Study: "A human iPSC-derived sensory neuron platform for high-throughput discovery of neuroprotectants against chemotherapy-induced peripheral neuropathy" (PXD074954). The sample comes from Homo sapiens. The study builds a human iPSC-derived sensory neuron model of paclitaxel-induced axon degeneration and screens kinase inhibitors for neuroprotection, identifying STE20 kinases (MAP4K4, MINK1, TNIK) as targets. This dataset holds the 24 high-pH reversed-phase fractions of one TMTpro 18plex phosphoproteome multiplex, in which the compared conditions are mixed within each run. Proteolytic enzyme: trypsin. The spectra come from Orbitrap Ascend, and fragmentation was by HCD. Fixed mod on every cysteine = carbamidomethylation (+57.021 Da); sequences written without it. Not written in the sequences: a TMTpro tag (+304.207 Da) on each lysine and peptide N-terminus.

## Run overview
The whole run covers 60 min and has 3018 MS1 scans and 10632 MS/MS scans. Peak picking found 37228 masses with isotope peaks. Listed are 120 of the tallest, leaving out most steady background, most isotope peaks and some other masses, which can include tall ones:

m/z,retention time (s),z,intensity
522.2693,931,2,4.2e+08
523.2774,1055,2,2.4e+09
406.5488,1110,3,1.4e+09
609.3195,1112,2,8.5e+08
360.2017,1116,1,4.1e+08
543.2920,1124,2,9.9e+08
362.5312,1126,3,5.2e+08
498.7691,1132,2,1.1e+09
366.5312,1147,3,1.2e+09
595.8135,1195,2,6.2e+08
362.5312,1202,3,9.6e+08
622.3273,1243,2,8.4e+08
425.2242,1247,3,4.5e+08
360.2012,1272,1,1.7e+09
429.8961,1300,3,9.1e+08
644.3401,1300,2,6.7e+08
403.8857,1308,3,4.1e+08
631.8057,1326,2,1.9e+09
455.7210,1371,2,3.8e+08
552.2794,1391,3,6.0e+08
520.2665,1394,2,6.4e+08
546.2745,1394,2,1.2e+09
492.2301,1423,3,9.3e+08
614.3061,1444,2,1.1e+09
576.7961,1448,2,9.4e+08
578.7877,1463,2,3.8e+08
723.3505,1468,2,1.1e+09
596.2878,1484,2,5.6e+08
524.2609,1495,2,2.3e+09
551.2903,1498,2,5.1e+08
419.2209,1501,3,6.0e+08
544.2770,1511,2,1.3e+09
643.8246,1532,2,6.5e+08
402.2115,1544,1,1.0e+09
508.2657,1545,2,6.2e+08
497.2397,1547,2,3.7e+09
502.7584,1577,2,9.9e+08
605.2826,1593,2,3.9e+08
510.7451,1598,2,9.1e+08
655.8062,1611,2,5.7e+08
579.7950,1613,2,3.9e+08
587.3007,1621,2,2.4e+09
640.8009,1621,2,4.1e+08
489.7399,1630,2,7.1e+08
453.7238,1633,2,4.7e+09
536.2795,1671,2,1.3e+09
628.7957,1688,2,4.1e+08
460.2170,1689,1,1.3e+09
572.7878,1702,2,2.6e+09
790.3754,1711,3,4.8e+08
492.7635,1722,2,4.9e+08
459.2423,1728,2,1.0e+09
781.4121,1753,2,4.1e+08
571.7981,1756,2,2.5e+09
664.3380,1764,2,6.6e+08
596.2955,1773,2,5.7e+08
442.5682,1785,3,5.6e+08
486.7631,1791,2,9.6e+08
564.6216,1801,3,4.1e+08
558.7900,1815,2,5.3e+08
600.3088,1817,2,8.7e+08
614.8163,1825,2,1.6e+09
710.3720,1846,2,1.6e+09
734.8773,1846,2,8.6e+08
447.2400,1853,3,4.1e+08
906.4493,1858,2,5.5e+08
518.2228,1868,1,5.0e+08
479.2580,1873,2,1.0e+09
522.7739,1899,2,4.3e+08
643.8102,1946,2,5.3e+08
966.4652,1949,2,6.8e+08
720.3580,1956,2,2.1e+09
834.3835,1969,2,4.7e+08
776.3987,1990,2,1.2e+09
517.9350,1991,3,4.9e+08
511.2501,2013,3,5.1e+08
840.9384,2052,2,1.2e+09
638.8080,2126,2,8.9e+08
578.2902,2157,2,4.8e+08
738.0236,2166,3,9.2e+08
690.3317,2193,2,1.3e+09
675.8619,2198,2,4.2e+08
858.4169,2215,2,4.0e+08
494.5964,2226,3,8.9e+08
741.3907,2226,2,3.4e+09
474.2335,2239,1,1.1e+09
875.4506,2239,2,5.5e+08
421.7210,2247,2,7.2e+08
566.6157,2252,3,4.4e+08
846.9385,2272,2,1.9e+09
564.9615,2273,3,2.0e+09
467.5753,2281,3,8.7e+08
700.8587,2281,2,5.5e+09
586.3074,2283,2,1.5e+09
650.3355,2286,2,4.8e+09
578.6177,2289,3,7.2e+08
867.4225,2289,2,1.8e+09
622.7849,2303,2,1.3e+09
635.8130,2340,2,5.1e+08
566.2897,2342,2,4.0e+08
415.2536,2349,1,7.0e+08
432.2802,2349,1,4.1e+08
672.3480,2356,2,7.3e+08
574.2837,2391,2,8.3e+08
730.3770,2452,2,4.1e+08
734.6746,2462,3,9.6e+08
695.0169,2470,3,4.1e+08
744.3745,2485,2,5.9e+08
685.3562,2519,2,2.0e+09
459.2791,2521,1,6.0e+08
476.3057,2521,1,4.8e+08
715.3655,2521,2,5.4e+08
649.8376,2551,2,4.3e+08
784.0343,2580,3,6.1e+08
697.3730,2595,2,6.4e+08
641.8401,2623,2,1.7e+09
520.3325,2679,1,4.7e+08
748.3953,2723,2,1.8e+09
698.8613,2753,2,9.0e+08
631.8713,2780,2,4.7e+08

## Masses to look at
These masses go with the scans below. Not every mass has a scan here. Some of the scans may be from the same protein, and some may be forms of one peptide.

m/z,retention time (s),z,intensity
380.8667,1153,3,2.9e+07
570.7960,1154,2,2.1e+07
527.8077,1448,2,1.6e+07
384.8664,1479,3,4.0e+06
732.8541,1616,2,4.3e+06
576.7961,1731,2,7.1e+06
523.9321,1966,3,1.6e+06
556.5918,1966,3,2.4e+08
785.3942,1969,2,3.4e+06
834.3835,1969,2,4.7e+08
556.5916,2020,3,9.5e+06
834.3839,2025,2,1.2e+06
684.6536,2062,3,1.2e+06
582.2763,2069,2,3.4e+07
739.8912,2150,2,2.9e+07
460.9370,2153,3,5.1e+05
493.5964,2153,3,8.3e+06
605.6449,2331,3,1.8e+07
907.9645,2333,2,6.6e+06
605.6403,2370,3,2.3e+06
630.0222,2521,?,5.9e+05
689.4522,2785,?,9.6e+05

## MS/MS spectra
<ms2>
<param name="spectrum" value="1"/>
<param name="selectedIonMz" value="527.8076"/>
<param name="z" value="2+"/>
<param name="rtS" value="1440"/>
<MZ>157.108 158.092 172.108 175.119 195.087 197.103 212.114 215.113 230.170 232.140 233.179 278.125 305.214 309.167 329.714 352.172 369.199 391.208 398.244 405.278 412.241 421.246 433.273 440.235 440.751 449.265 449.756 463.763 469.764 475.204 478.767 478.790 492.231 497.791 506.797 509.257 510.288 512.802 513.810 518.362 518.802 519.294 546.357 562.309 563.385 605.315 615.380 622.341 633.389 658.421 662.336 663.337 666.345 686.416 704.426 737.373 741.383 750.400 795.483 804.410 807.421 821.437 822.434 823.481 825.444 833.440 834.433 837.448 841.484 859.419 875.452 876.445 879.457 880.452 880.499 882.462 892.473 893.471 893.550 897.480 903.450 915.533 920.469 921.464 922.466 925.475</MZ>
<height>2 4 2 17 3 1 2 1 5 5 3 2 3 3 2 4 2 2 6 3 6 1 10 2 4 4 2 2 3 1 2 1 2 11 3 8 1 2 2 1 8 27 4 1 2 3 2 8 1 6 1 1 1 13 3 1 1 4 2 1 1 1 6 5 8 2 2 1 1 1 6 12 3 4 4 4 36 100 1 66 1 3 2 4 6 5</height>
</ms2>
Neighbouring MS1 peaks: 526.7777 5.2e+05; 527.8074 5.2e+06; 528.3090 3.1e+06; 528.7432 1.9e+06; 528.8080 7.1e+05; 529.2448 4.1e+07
Possible peptides: none found

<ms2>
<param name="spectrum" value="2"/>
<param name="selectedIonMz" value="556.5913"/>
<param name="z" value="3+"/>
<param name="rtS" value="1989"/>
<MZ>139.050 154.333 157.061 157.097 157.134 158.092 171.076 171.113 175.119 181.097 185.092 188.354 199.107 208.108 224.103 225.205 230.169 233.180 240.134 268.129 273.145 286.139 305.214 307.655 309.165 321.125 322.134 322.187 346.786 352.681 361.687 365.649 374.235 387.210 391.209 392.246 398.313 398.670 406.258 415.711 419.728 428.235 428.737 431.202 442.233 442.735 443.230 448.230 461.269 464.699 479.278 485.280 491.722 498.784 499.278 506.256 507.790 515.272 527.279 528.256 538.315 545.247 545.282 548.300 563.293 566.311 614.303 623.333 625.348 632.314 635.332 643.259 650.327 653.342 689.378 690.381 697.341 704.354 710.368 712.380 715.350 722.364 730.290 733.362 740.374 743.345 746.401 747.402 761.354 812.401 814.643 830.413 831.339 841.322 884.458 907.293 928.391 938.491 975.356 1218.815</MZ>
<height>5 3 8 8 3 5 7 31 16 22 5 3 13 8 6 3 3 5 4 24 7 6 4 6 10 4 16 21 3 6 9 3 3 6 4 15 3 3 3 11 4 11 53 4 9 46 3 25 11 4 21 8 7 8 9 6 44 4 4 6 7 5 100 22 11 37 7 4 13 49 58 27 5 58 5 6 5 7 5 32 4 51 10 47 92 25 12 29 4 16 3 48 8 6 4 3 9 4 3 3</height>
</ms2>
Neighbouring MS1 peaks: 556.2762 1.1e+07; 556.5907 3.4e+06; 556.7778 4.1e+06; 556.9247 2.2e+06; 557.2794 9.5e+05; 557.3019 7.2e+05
Possible peptides:
- SSSSSPTSPGS[+79.9663]FR, 0.99
Source protein: Serine/threonine-protein kinase DCLK2 (DCLK2, Q8N568)
Matched peaks: 545.28 y5-H3PO4; 740.37 b5; 653.34 b4; 635.33 b4-H2O; 722.36 b5-H2O; 632.31 y6-H3PO4; 830.41 y8-H3PO4; 733.36 y7-H3PO4; 566.31 b3; 712.38 a5; 171.11 internal PT-CO; 643.26 y5; 448.23 y4-H3PO4; 268.13 internal SPT-H2O; 548.30 b3-H2O; 181.10 internal PT-H2O; 322.19 y2; 479.28 b2; 322.13 y5++; 175.12 y1; 392.25 b1; 199.11 internal PT; 625.35 a4; 415.71 y8-H3PO4++; 461.27 b2-H2O; 730.29 y6; 928.39 y8; 831.34 y7; 157.10 internal SP-CO; 273.15 y5-H3PO4++; 538.32 a3; 286.14 internal SPT; 158.09 y1-NH3; 185.09 internal SP; 305.21 whole tag; 464.70 y8++; 391.21 y3-H3PO4; 365.65 y6++

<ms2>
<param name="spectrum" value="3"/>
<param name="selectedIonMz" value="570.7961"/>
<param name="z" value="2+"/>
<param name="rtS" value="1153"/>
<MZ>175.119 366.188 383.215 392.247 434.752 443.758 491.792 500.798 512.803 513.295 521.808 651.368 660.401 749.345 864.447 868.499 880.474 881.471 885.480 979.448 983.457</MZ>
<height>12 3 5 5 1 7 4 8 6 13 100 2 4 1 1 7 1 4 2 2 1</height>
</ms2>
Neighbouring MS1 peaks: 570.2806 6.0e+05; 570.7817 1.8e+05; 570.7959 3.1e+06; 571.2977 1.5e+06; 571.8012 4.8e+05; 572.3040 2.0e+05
Possible peptides:
- SPGPS[+79.9663]RR, 0.90
Source protein: Serine/threonine-protein kinase DCLK2 (DCLK2, Q8N568) (or a close relative)
Matched peaks: 521.81 precursor-H3PO4++; 175.12 y1; 868.50 b6-H3PO4; 392.25 b1; 651.37 y6-H3PO4; 749.35 y6; 434.75 b6-H3PO4++

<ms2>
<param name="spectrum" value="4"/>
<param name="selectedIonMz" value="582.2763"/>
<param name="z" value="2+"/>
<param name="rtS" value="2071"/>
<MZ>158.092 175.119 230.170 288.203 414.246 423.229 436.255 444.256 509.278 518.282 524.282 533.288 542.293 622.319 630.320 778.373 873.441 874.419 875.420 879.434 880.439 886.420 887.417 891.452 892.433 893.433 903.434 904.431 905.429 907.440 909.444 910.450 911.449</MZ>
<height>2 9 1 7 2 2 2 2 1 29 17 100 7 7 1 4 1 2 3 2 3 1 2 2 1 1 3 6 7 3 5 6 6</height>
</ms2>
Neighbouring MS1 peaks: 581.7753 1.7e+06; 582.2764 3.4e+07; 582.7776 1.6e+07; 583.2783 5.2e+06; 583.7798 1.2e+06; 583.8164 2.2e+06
Possible peptides:
- MGESS[+79.9663]LR, 0.70
- MGES[+79.9663]SLR, 0.25
The fragments leave the site open.
Source protein: SWI/SNF-related matrix-associated actin-dependent regulator of chromatin subfamily A member 5 (SMARCA5, O60264) (or a close relative)
Matched peaks (best match): 533.29 precursor-H3PO4++; 175.12 y1; 622.32 b3; 288.20 y2; 778.37 b5-H3PO4; 891.45 b6-H3PO4; 444.26 y4-H3PO4; 158.09 y1-NH3; 436.26 b1; 630.32 y6-H3PO4

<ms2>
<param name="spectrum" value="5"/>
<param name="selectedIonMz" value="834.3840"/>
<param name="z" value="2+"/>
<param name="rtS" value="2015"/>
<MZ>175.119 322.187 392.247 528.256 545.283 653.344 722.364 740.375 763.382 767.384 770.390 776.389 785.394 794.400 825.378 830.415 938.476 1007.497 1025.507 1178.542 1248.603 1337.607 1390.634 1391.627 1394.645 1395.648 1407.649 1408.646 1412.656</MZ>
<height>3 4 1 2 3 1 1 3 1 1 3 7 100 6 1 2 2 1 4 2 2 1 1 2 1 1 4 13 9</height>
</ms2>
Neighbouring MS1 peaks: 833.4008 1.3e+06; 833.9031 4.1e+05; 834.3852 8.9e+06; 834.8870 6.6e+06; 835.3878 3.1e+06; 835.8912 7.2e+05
The same neutral mass as scan 2, in a different charge state and at about the same time. Recurring here: scan 2's b1, b4, b5, y1 and y2.
Possible peptides:
- SSSSSPTSPGS[+79.9663]FR, 0.95
Source protein: Serine/threonine-protein kinase DCLK2 (DCLK2, Q8N568)
Matched peaks: 785.39 precursor-H3PO4++; 322.19 y2; 1025.51 b8; 740.38 b5; 545.28 y5-H3PO4; 175.12 y1; 830.42 y8-H3PO4; 1178.54 y12-H3PO4; 1248.60 b11-H3PO4; 938.48 b7; 1007.50 b8-H2O; 392.25 b1; 722.36 b5-H2O; 653.34 b4; 825.38 precursor-H2O++

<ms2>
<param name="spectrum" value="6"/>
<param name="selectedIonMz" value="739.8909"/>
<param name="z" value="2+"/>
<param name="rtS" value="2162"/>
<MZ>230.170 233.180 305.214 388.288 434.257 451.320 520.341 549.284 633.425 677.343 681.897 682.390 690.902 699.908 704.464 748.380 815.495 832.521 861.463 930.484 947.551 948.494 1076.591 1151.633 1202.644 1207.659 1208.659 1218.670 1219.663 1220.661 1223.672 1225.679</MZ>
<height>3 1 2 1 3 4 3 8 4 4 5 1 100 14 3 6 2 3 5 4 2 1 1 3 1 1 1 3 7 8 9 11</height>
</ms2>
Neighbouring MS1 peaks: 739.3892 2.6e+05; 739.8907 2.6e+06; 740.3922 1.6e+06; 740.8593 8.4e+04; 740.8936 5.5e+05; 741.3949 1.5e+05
Possible peptides:
- EDQALS[+79.9663]K, 0.99
Source protein: Gem-associated protein 8 (GEMIN8, Q9NWZ8)
Matched peaks: 690.90 precursor-H3PO4++; 549.28 b2; 748.38 b4; 861.46 b5; 677.34 b3; 633.43 y3-H3PO4; 451.32 y1; 434.26 b1; 520.34 y2-H3PO4; 832.52 y5-H3PO4; 704.46 y4-H3PO4; 947.55 y6-H3PO4; 305.21 whole tag

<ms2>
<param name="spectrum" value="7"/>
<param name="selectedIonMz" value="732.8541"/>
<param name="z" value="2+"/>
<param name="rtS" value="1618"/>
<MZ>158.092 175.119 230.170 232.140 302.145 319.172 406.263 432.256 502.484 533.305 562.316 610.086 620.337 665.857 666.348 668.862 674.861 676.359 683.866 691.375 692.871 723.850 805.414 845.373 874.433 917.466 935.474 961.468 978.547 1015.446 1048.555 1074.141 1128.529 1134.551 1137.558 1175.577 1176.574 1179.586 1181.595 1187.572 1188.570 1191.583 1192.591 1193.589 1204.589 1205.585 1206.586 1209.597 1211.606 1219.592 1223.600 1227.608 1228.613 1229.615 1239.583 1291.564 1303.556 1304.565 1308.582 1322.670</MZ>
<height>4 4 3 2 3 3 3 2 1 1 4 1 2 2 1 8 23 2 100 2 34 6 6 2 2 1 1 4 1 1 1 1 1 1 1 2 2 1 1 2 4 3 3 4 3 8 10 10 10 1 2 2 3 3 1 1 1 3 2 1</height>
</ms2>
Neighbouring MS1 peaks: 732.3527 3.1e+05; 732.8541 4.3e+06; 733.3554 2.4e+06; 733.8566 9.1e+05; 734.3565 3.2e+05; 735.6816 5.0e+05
Possible peptides:
- TSS[+79.9663]NASTISGR, 0.75
- TS[+79.9663]SNASTISGR, 0.20
The fragments leave the site open.
Source protein: Forkhead box protein O1 (FOXO1, Q12778)
Matched peaks (best match): 683.87 precursor-H3PO4++; 805.41 y8; 723.85 precursor-H2O++; 961.47 y10-H3PO4; 175.12 y1; 562.32 b3-H3PO4; 158.09 y1-NH3; 406.26 b1; 319.17 y3; 302.15 y3-NH3; 620.34 y6; 691.38 y7; 232.14 y2; 676.36 b4-H3PO4; 845.37 b5; 874.43 y9-H3PO4; 432.26 y4; 935.47 b7-H3PO4; 533.31 y5; 1048.56 b8-H3PO4; 1128.53 b8-H2O; 1015.45 b7-H2O

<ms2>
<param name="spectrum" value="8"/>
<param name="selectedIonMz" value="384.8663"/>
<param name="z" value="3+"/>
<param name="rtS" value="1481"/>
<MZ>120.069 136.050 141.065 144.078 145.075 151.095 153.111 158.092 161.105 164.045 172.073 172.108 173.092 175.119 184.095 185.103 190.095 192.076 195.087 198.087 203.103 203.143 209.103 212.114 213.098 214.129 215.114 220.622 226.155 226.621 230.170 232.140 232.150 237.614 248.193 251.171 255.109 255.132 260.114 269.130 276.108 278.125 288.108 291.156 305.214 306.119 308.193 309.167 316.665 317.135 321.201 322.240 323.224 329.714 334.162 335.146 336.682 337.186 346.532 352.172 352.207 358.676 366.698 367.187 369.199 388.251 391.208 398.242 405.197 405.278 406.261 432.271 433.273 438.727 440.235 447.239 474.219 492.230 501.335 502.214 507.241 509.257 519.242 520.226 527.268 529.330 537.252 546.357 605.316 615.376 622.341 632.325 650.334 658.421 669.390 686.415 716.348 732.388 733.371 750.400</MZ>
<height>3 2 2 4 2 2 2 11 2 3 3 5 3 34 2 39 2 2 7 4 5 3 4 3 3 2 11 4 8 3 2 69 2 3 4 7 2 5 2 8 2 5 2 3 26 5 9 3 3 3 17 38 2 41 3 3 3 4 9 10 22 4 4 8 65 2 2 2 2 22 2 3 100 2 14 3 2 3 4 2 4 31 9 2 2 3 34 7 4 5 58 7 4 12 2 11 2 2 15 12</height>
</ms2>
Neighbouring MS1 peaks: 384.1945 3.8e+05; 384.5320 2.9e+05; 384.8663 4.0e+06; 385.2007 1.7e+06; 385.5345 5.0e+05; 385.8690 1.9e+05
Possible peptides:
- QIS[+79.9663]AHGR, 0.99
Source protein: Serine/threonine-protein kinase DCLK2 (DCLK2, Q8N568)
Matched peaks: 433.27 b1; 232.14 y2; 369.20 y3; 622.34 y6-H3PO4; 185.10 y3++; 175.12 y1; 509.26 y5-H3PO4; 305.21 whole tag; 405.28 a1; 352.21 precursor-H3PO4+++; 440.24 y4; 158.09 y1-NH3; 686.42 b4-H3PO4; 215.11 y2-NH3; 352.17 y3-NH3; 546.36 b2; 195.09 internal HG; 615.38 b3-H3PO4; 255.13 y5-H3PO4++; 209.10 internal AH; 220.62 y4++; 529.33 b2-NH3; 214.13 y2-H2O

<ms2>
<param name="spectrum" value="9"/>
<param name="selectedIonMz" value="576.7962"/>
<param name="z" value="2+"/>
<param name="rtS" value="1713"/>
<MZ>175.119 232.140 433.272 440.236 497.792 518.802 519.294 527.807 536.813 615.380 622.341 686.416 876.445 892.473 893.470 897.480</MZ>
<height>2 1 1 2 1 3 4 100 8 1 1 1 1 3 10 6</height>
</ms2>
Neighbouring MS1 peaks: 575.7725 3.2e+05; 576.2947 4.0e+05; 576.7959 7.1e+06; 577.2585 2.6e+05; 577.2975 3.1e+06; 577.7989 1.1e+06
Same neutral mass as scan 8, at another charge, but 4 min later. Recurring here: scan 8's b1, y1, y2 and y4.
Possible peptides:
- QIS[+79.9663]AHGR, 0.99
Source protein: Serine/threonine-protein kinase DCLK2 (DCLK2, Q8N568)
Matched peaks: 527.81 precursor-H3PO4++; 175.12 y1; 440.24 y4; 686.42 b4-H3PO4; 615.38 b3-H3PO4; 433.27 b1; 232.14 y2; 622.34 y6-H3PO4

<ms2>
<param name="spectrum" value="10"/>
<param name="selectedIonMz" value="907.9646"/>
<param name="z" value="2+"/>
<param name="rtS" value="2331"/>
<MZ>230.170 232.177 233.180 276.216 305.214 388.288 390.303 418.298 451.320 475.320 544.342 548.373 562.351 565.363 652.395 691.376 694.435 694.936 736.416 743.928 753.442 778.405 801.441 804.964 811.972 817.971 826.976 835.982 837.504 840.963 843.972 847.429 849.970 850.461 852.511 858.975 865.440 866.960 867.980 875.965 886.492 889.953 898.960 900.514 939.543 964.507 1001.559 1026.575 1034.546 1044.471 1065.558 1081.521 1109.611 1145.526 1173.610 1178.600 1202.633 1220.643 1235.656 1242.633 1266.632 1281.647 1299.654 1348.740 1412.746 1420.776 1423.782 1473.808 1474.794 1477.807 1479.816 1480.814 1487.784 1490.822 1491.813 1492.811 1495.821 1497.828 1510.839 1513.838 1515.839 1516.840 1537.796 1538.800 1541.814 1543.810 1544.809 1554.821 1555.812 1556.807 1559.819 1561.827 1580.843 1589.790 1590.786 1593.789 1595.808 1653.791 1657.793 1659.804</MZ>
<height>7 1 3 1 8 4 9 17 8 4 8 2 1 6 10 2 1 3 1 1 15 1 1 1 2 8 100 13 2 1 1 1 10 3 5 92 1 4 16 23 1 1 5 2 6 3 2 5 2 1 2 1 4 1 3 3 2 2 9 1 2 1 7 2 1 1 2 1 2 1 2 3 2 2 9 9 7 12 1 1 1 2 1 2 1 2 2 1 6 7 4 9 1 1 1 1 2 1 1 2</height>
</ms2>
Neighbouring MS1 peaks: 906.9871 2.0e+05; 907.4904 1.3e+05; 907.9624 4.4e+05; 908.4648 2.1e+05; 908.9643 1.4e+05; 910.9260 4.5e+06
Possible peptides:
- IGS[+79.9663]M[+15.9949]SSVTSNK, 0.98
Source protein: Protein ITPRID2 (ITPRID2, P28290)
Matched peaks: 858.98 precursor-H3PO4++; 875.97 precursor-CH4SO++; 418.30 b1; 753.44 y4; 652.40 y3; 390.30 a1; 451.32 y1; 544.34 b3-H3PO4; 305.21 whole tag; 1299.65 y10-H3PO4; 565.36 y2; 939.54 y6; 898.96 precursor-H2O++; 1026.58 y7; 852.51 y5; 1109.61 y8-CH4SO; 475.32 b2; 964.51 b7-H3PO4; 1173.61 y8; 1065.56 b8-H3PO4; 1266.63 b10-H3PO4; 691.38 b4-H3PO4; 1044.47 b7-H2O; 865.44 b6-H3PO4; 1242.63 y9-H3PO4; 778.41 b5-H3PO4; 736.42 y4-NH3; 1145.53 b8-H2O

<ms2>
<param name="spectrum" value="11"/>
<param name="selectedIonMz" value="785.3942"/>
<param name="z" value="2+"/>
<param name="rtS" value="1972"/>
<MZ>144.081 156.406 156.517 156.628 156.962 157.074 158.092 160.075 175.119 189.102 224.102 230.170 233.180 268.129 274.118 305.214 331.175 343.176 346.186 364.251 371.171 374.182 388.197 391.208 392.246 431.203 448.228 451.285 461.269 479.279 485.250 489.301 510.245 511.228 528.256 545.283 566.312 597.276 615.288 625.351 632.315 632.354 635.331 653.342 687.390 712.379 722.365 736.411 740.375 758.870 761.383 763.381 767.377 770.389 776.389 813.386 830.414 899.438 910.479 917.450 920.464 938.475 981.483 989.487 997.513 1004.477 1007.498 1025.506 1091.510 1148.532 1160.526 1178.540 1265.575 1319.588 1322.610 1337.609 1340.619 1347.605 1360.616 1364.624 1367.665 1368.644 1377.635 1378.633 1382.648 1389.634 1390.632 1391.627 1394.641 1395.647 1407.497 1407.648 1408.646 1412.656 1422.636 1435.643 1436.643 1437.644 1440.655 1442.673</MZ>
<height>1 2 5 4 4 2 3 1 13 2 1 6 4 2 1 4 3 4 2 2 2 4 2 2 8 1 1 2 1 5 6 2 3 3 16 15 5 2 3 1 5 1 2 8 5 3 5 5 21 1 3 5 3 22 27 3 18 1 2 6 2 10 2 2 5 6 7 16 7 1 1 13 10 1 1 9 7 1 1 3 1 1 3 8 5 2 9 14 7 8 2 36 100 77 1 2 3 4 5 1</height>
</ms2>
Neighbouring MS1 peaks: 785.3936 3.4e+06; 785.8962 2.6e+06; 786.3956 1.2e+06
Compared with scan 2, the neutral mass is about 97.98 Da lighter. Shared peaks include that scan's b1, b2, b3, b4, b5 and y1. Shifted by that mass: scan 2's y5 to 545.28, y6 to 632.32, y8 to 830.41.
Possible peptides:
- SSSSSPTSPGS[-18.0106]FR, 0.90
Source protein: Serine/threonine-protein kinase DCLK2 (DCLK2, Q8N568)
Matched peaks: 776.39 precursor-H2O++; 740.38 b5; 830.41 y8; 1025.51 b8; 528.26 y5-NH3; 545.28 y5; 1178.54 y12; 175.12 y1; 938.48 b7; 392.25 b1; 653.34 b4; 1091.51 y11; 1007.50 b8-H2O; 917.45 y9; 1004.48 y10; 632.32 y6; 997.51 a8; 722.37 b5-H2O; 479.28 b2; 566.31 b3; 374.18 y3-NH3; 305.21 whole tag; 813.39 y8-NH3; 712.38 a5; 615.29 y6-NH3; 158.09 y1-NH3; 364.25 a1; 371.17 internal PGS[-18.0106]F; 910.48 a7; 391.21 y3; 635.33 b4-H2O; 920.46 b7-H2O; 451.29 a2; 224.10 internal PGS[-18.0106]; 899.44 y9-H2O; 431.20 y4-NH3; 625.35 a4; 274.12 internal GS[-18.0106]F; 1160.53 y12-H2O; 448.23 y4; 461.27 b2-H2O

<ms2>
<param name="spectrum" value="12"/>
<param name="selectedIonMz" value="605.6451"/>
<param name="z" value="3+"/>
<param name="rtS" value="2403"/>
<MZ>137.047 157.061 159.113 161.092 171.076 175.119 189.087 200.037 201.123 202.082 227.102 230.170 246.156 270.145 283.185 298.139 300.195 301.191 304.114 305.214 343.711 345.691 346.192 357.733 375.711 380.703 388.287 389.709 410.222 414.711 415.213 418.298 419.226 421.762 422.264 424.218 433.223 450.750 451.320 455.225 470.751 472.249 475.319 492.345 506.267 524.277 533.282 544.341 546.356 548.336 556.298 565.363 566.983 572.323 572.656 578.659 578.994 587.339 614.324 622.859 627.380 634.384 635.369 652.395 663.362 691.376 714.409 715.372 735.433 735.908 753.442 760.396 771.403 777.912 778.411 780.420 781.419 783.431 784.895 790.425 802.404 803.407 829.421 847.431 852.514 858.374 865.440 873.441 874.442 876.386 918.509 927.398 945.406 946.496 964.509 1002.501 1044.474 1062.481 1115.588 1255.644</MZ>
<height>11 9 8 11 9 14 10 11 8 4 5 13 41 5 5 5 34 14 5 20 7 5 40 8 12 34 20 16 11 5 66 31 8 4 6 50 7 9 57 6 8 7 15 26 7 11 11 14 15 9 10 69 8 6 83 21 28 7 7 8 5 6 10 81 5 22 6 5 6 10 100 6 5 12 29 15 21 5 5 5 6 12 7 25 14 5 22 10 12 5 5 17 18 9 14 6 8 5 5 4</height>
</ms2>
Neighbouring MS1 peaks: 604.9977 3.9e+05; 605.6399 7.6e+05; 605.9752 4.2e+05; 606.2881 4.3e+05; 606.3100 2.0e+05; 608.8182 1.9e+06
Same neutral mass as scan 10, at another charge. The peaks in common include that scan's b1, b2, y1, y2, y3, y4 and y5.
Possible peptides:
- IGS[+79.9663]M[+15.9949]SSVTSNK, 0.99
Source protein: Protein ITPRID2 (ITPRID2, P28290)
Matched peaks: 753.44 y4; 652.40 y3; 565.36 y2; 451.32 y1; 418.30 b1; 778.41 b5-H3PO4; 691.38 b4-H3PO4; 865.44 b6-H3PO4; 305.21 whole tag; 945.41 b6-H2O; 475.32 b2; 544.34 b3-H3PO4; 964.51 b7-H3PO4; 852.51 y5; 635.37 y3-NH3; 548.34 y2-NH3; 1044.47 b7-H2O; 614.32 a3; 735.43 y4-H2O; 634.38 y3-H2O; 876.39 b5; 283.19 y2++; 858.37 b5-H2O; 1062.48 b7

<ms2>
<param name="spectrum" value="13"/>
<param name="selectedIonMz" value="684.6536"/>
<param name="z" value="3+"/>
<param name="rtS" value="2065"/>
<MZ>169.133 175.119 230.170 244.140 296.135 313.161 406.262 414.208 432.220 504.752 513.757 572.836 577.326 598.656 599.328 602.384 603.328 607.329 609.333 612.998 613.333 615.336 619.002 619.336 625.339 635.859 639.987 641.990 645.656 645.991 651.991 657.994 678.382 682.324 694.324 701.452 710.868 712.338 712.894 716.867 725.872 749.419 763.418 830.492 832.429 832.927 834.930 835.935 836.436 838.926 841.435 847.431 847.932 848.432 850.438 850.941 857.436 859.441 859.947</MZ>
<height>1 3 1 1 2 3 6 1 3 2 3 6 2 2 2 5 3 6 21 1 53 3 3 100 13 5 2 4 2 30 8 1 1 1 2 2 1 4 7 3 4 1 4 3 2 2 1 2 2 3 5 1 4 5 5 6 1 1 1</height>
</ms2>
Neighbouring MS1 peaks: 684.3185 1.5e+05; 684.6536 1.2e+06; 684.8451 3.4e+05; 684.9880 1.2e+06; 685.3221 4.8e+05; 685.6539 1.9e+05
Possible peptides:
- TPVVESARPNS[+79.9663]TSS[+79.9663]R, 0.70
- TPVVESARPNS[+79.9663]TS[+79.9663]SR, 0.15
The fragments leave the site open.
Source protein: Autism susceptibility gene 2 protein (AUTS2, Q8WXX7)
Matched peaks (best match): 651.99 precursor-H3PO4+++; 712.89 b11-H3PO4++; 572.84 b8++; 406.26 b1; 602.38 b3; 763.42 b12-H3PO4++; 830.49 b5; 432.22 y4-H3PO4; 175.12 y1; 701.45 b4; 678.38 b10++; 244.14 y2-H3PO4

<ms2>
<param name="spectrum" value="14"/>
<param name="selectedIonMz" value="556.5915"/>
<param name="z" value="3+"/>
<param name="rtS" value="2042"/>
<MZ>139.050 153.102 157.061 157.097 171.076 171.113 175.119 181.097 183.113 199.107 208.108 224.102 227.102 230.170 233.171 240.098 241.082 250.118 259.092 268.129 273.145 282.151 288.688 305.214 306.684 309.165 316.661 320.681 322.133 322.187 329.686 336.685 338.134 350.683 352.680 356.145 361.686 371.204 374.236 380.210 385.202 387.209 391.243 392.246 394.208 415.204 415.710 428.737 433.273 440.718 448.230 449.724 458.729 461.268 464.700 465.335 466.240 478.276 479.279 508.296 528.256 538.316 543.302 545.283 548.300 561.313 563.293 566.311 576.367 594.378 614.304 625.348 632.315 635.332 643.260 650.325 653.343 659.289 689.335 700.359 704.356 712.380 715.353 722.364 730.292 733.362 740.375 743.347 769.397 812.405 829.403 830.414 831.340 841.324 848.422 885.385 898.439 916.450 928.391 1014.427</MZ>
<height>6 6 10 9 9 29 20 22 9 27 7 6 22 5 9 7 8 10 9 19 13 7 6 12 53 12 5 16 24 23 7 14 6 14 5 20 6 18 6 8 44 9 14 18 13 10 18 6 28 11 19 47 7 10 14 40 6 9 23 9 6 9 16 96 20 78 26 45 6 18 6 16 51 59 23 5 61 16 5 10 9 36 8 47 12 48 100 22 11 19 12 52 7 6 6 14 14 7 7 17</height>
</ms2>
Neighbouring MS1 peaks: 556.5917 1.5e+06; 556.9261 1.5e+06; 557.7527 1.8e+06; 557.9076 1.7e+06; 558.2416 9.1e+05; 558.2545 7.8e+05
Same precursor as scan 2. Shared peaks include scan 2's y1, y2, y5, y5++, y6, y7, y8 and y8++.
Possible peptides:
- SSSSSPTSPGS[+79.9663]FR, 0.95
Source protein: Serine/threonine-protein kinase DCLK2 (DCLK2, Q8N568)
Matched peaks: 740.38 b5; 545.28 y5-H3PO4; 653.34 b4; 635.33 b4-H2O; 830.41 y8-H3PO4; 632.32 y6-H3PO4; 733.36 y7-H3PO4; 722.36 b5-H2O; 566.31 b3; 712.38 a5; 171.11 internal PT-CO; 199.11 internal PT; 322.13 y5++; 322.19 y2; 643.26 y5; 479.28 b2; 181.10 internal PT-H2O; 175.12 y1; 548.30 b3-H2O; 448.23 y4-H3PO4; 392.25 b1; 415.71 y8-H3PO4++; 625.35 a4; 464.70 y8++; 273.15 y5-H3PO4++; 305.21 whole tag; 730.29 y6; 461.27 b2-H2O; 538.32 a3; 831.34 y7; 928.39 y8; 316.66 y6-H3PO4++

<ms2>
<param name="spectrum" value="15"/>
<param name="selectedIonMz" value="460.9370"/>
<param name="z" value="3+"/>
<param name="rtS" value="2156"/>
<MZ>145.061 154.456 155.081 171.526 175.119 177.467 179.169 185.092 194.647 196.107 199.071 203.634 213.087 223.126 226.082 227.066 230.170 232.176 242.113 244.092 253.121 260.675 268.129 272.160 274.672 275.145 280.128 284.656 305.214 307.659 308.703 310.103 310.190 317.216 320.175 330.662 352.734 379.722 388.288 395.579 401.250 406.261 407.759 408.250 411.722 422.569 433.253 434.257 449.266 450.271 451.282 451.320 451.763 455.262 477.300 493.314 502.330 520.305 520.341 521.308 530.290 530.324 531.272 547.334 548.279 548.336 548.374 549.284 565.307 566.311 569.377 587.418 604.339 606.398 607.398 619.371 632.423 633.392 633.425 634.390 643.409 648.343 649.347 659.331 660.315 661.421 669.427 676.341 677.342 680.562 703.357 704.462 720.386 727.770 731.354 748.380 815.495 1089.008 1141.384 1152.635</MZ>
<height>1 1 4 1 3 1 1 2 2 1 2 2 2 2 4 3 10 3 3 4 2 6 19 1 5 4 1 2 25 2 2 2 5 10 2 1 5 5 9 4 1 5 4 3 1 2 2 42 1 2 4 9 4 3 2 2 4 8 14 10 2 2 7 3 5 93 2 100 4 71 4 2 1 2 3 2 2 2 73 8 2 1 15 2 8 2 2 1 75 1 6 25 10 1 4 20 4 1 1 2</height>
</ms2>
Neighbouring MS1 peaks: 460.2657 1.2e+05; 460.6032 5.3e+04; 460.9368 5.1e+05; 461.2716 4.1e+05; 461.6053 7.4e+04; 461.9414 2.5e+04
Relative to scan 6, the neutral mass is about 97.98 Da lighter. Recurring here: scan 6's b1, b2, b3, b4 and y1.
Possible peptides:
- EDQALS[-18.0106]K, 0.90
Source protein: Gem-associated protein 8 (GEMIN8, Q9NWZ8)
Matched peaks: 549.28 b2; 677.34 b3; 633.43 y3; 434.26 b1; 305.21 whole tag; 704.46 y4; 748.38 b4; 649.35 a3; 520.34 y2; 720.39 a4; 317.22 y3++; 451.32 y1; 660.32 b3-NH3; 531.27 b2-H2O; 260.68 y2++; 406.26 a1; 352.73 y4++; 407.76 y5-H2O++; 731.35 b4-NH3; 502.33 y2-H2O; 244.09 internal DQ; 815.50 y5-NH3; 455.26 precursor-NH3+++; 408.25 y5-NH3++; 308.70 y3-NH3++; 659.33 b3-H2O

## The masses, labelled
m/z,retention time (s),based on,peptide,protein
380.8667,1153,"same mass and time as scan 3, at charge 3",SPGPS[+79.9663]RR,DCLK2 (or a close relative)
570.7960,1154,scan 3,SPGPS[+79.9663]RR,DCLK2 (or a close relative)
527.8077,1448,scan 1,no label,-
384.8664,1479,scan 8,QIS[+79.9663]AHGR,DCLK2
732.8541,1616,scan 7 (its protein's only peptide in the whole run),TSS[+79.9663]NASTISGR (site uncertain),FOXO1 (rests on one peptide)
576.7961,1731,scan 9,QIS[+79.9663]AHGR,DCLK2
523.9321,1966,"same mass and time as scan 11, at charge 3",SSSSSPTSPGS[-18.0106]FR,DCLK2
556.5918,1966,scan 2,SSSSSPTSPGS[+79.9663]FR,DCLK2
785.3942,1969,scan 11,SSSSSPTSPGS[-18.0106]FR,DCLK2
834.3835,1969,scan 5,SSSSSPTSPGS[+79.9663]FR,DCLK2
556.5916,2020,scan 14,SSSSSPTSPGS[+79.9663]FR,DCLK2
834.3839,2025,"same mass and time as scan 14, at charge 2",SSSSSPTSPGS[+79.9663]FR,DCLK2
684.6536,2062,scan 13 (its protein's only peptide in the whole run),TPVVESARPNS[+79.9663]TSS[+79.9663]R (site uncertain),AUTS2 (rests on one peptide)
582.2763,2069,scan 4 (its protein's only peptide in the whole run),MGESS[+79.9663]LR (site uncertain),SMARCA5 (or a close relative) (rests on one peptide)
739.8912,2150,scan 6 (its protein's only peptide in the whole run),EDQALS[+79.9663]K,GEMIN8 (rests on one peptide)
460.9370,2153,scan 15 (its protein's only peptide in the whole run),EDQALS[-18.0106]K,GEMIN8 (rests on one peptide)
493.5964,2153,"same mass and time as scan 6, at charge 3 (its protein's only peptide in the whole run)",EDQALS[+79.9663]K,GEMIN8 (rests on one peptide)
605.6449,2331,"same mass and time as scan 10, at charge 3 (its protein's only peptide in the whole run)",IGS[+79.9663]M[+15.9949]SSVTSNK,ITPRID2 (rests on one peptide)
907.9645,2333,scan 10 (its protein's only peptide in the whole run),IGS[+79.9663]M[+15.9949]SSVTSNK,ITPRID2 (rests on one peptide)
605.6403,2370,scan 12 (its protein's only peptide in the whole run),IGS[+79.9663]M[+15.9949]SSVTSNK,ITPRID2 (rests on one peptide)
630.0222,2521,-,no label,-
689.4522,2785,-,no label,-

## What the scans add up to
- Scans 2, 3, 5, 8, 9, 11 and 14: 3 peptides of Serine/threonine-protein kinase DCLK2 (DCLK2, Q8N568). These scans cover residues 308-314, 337-349 and 353-359 of its 766 residues. 1 of the peptides could also come from a close relative.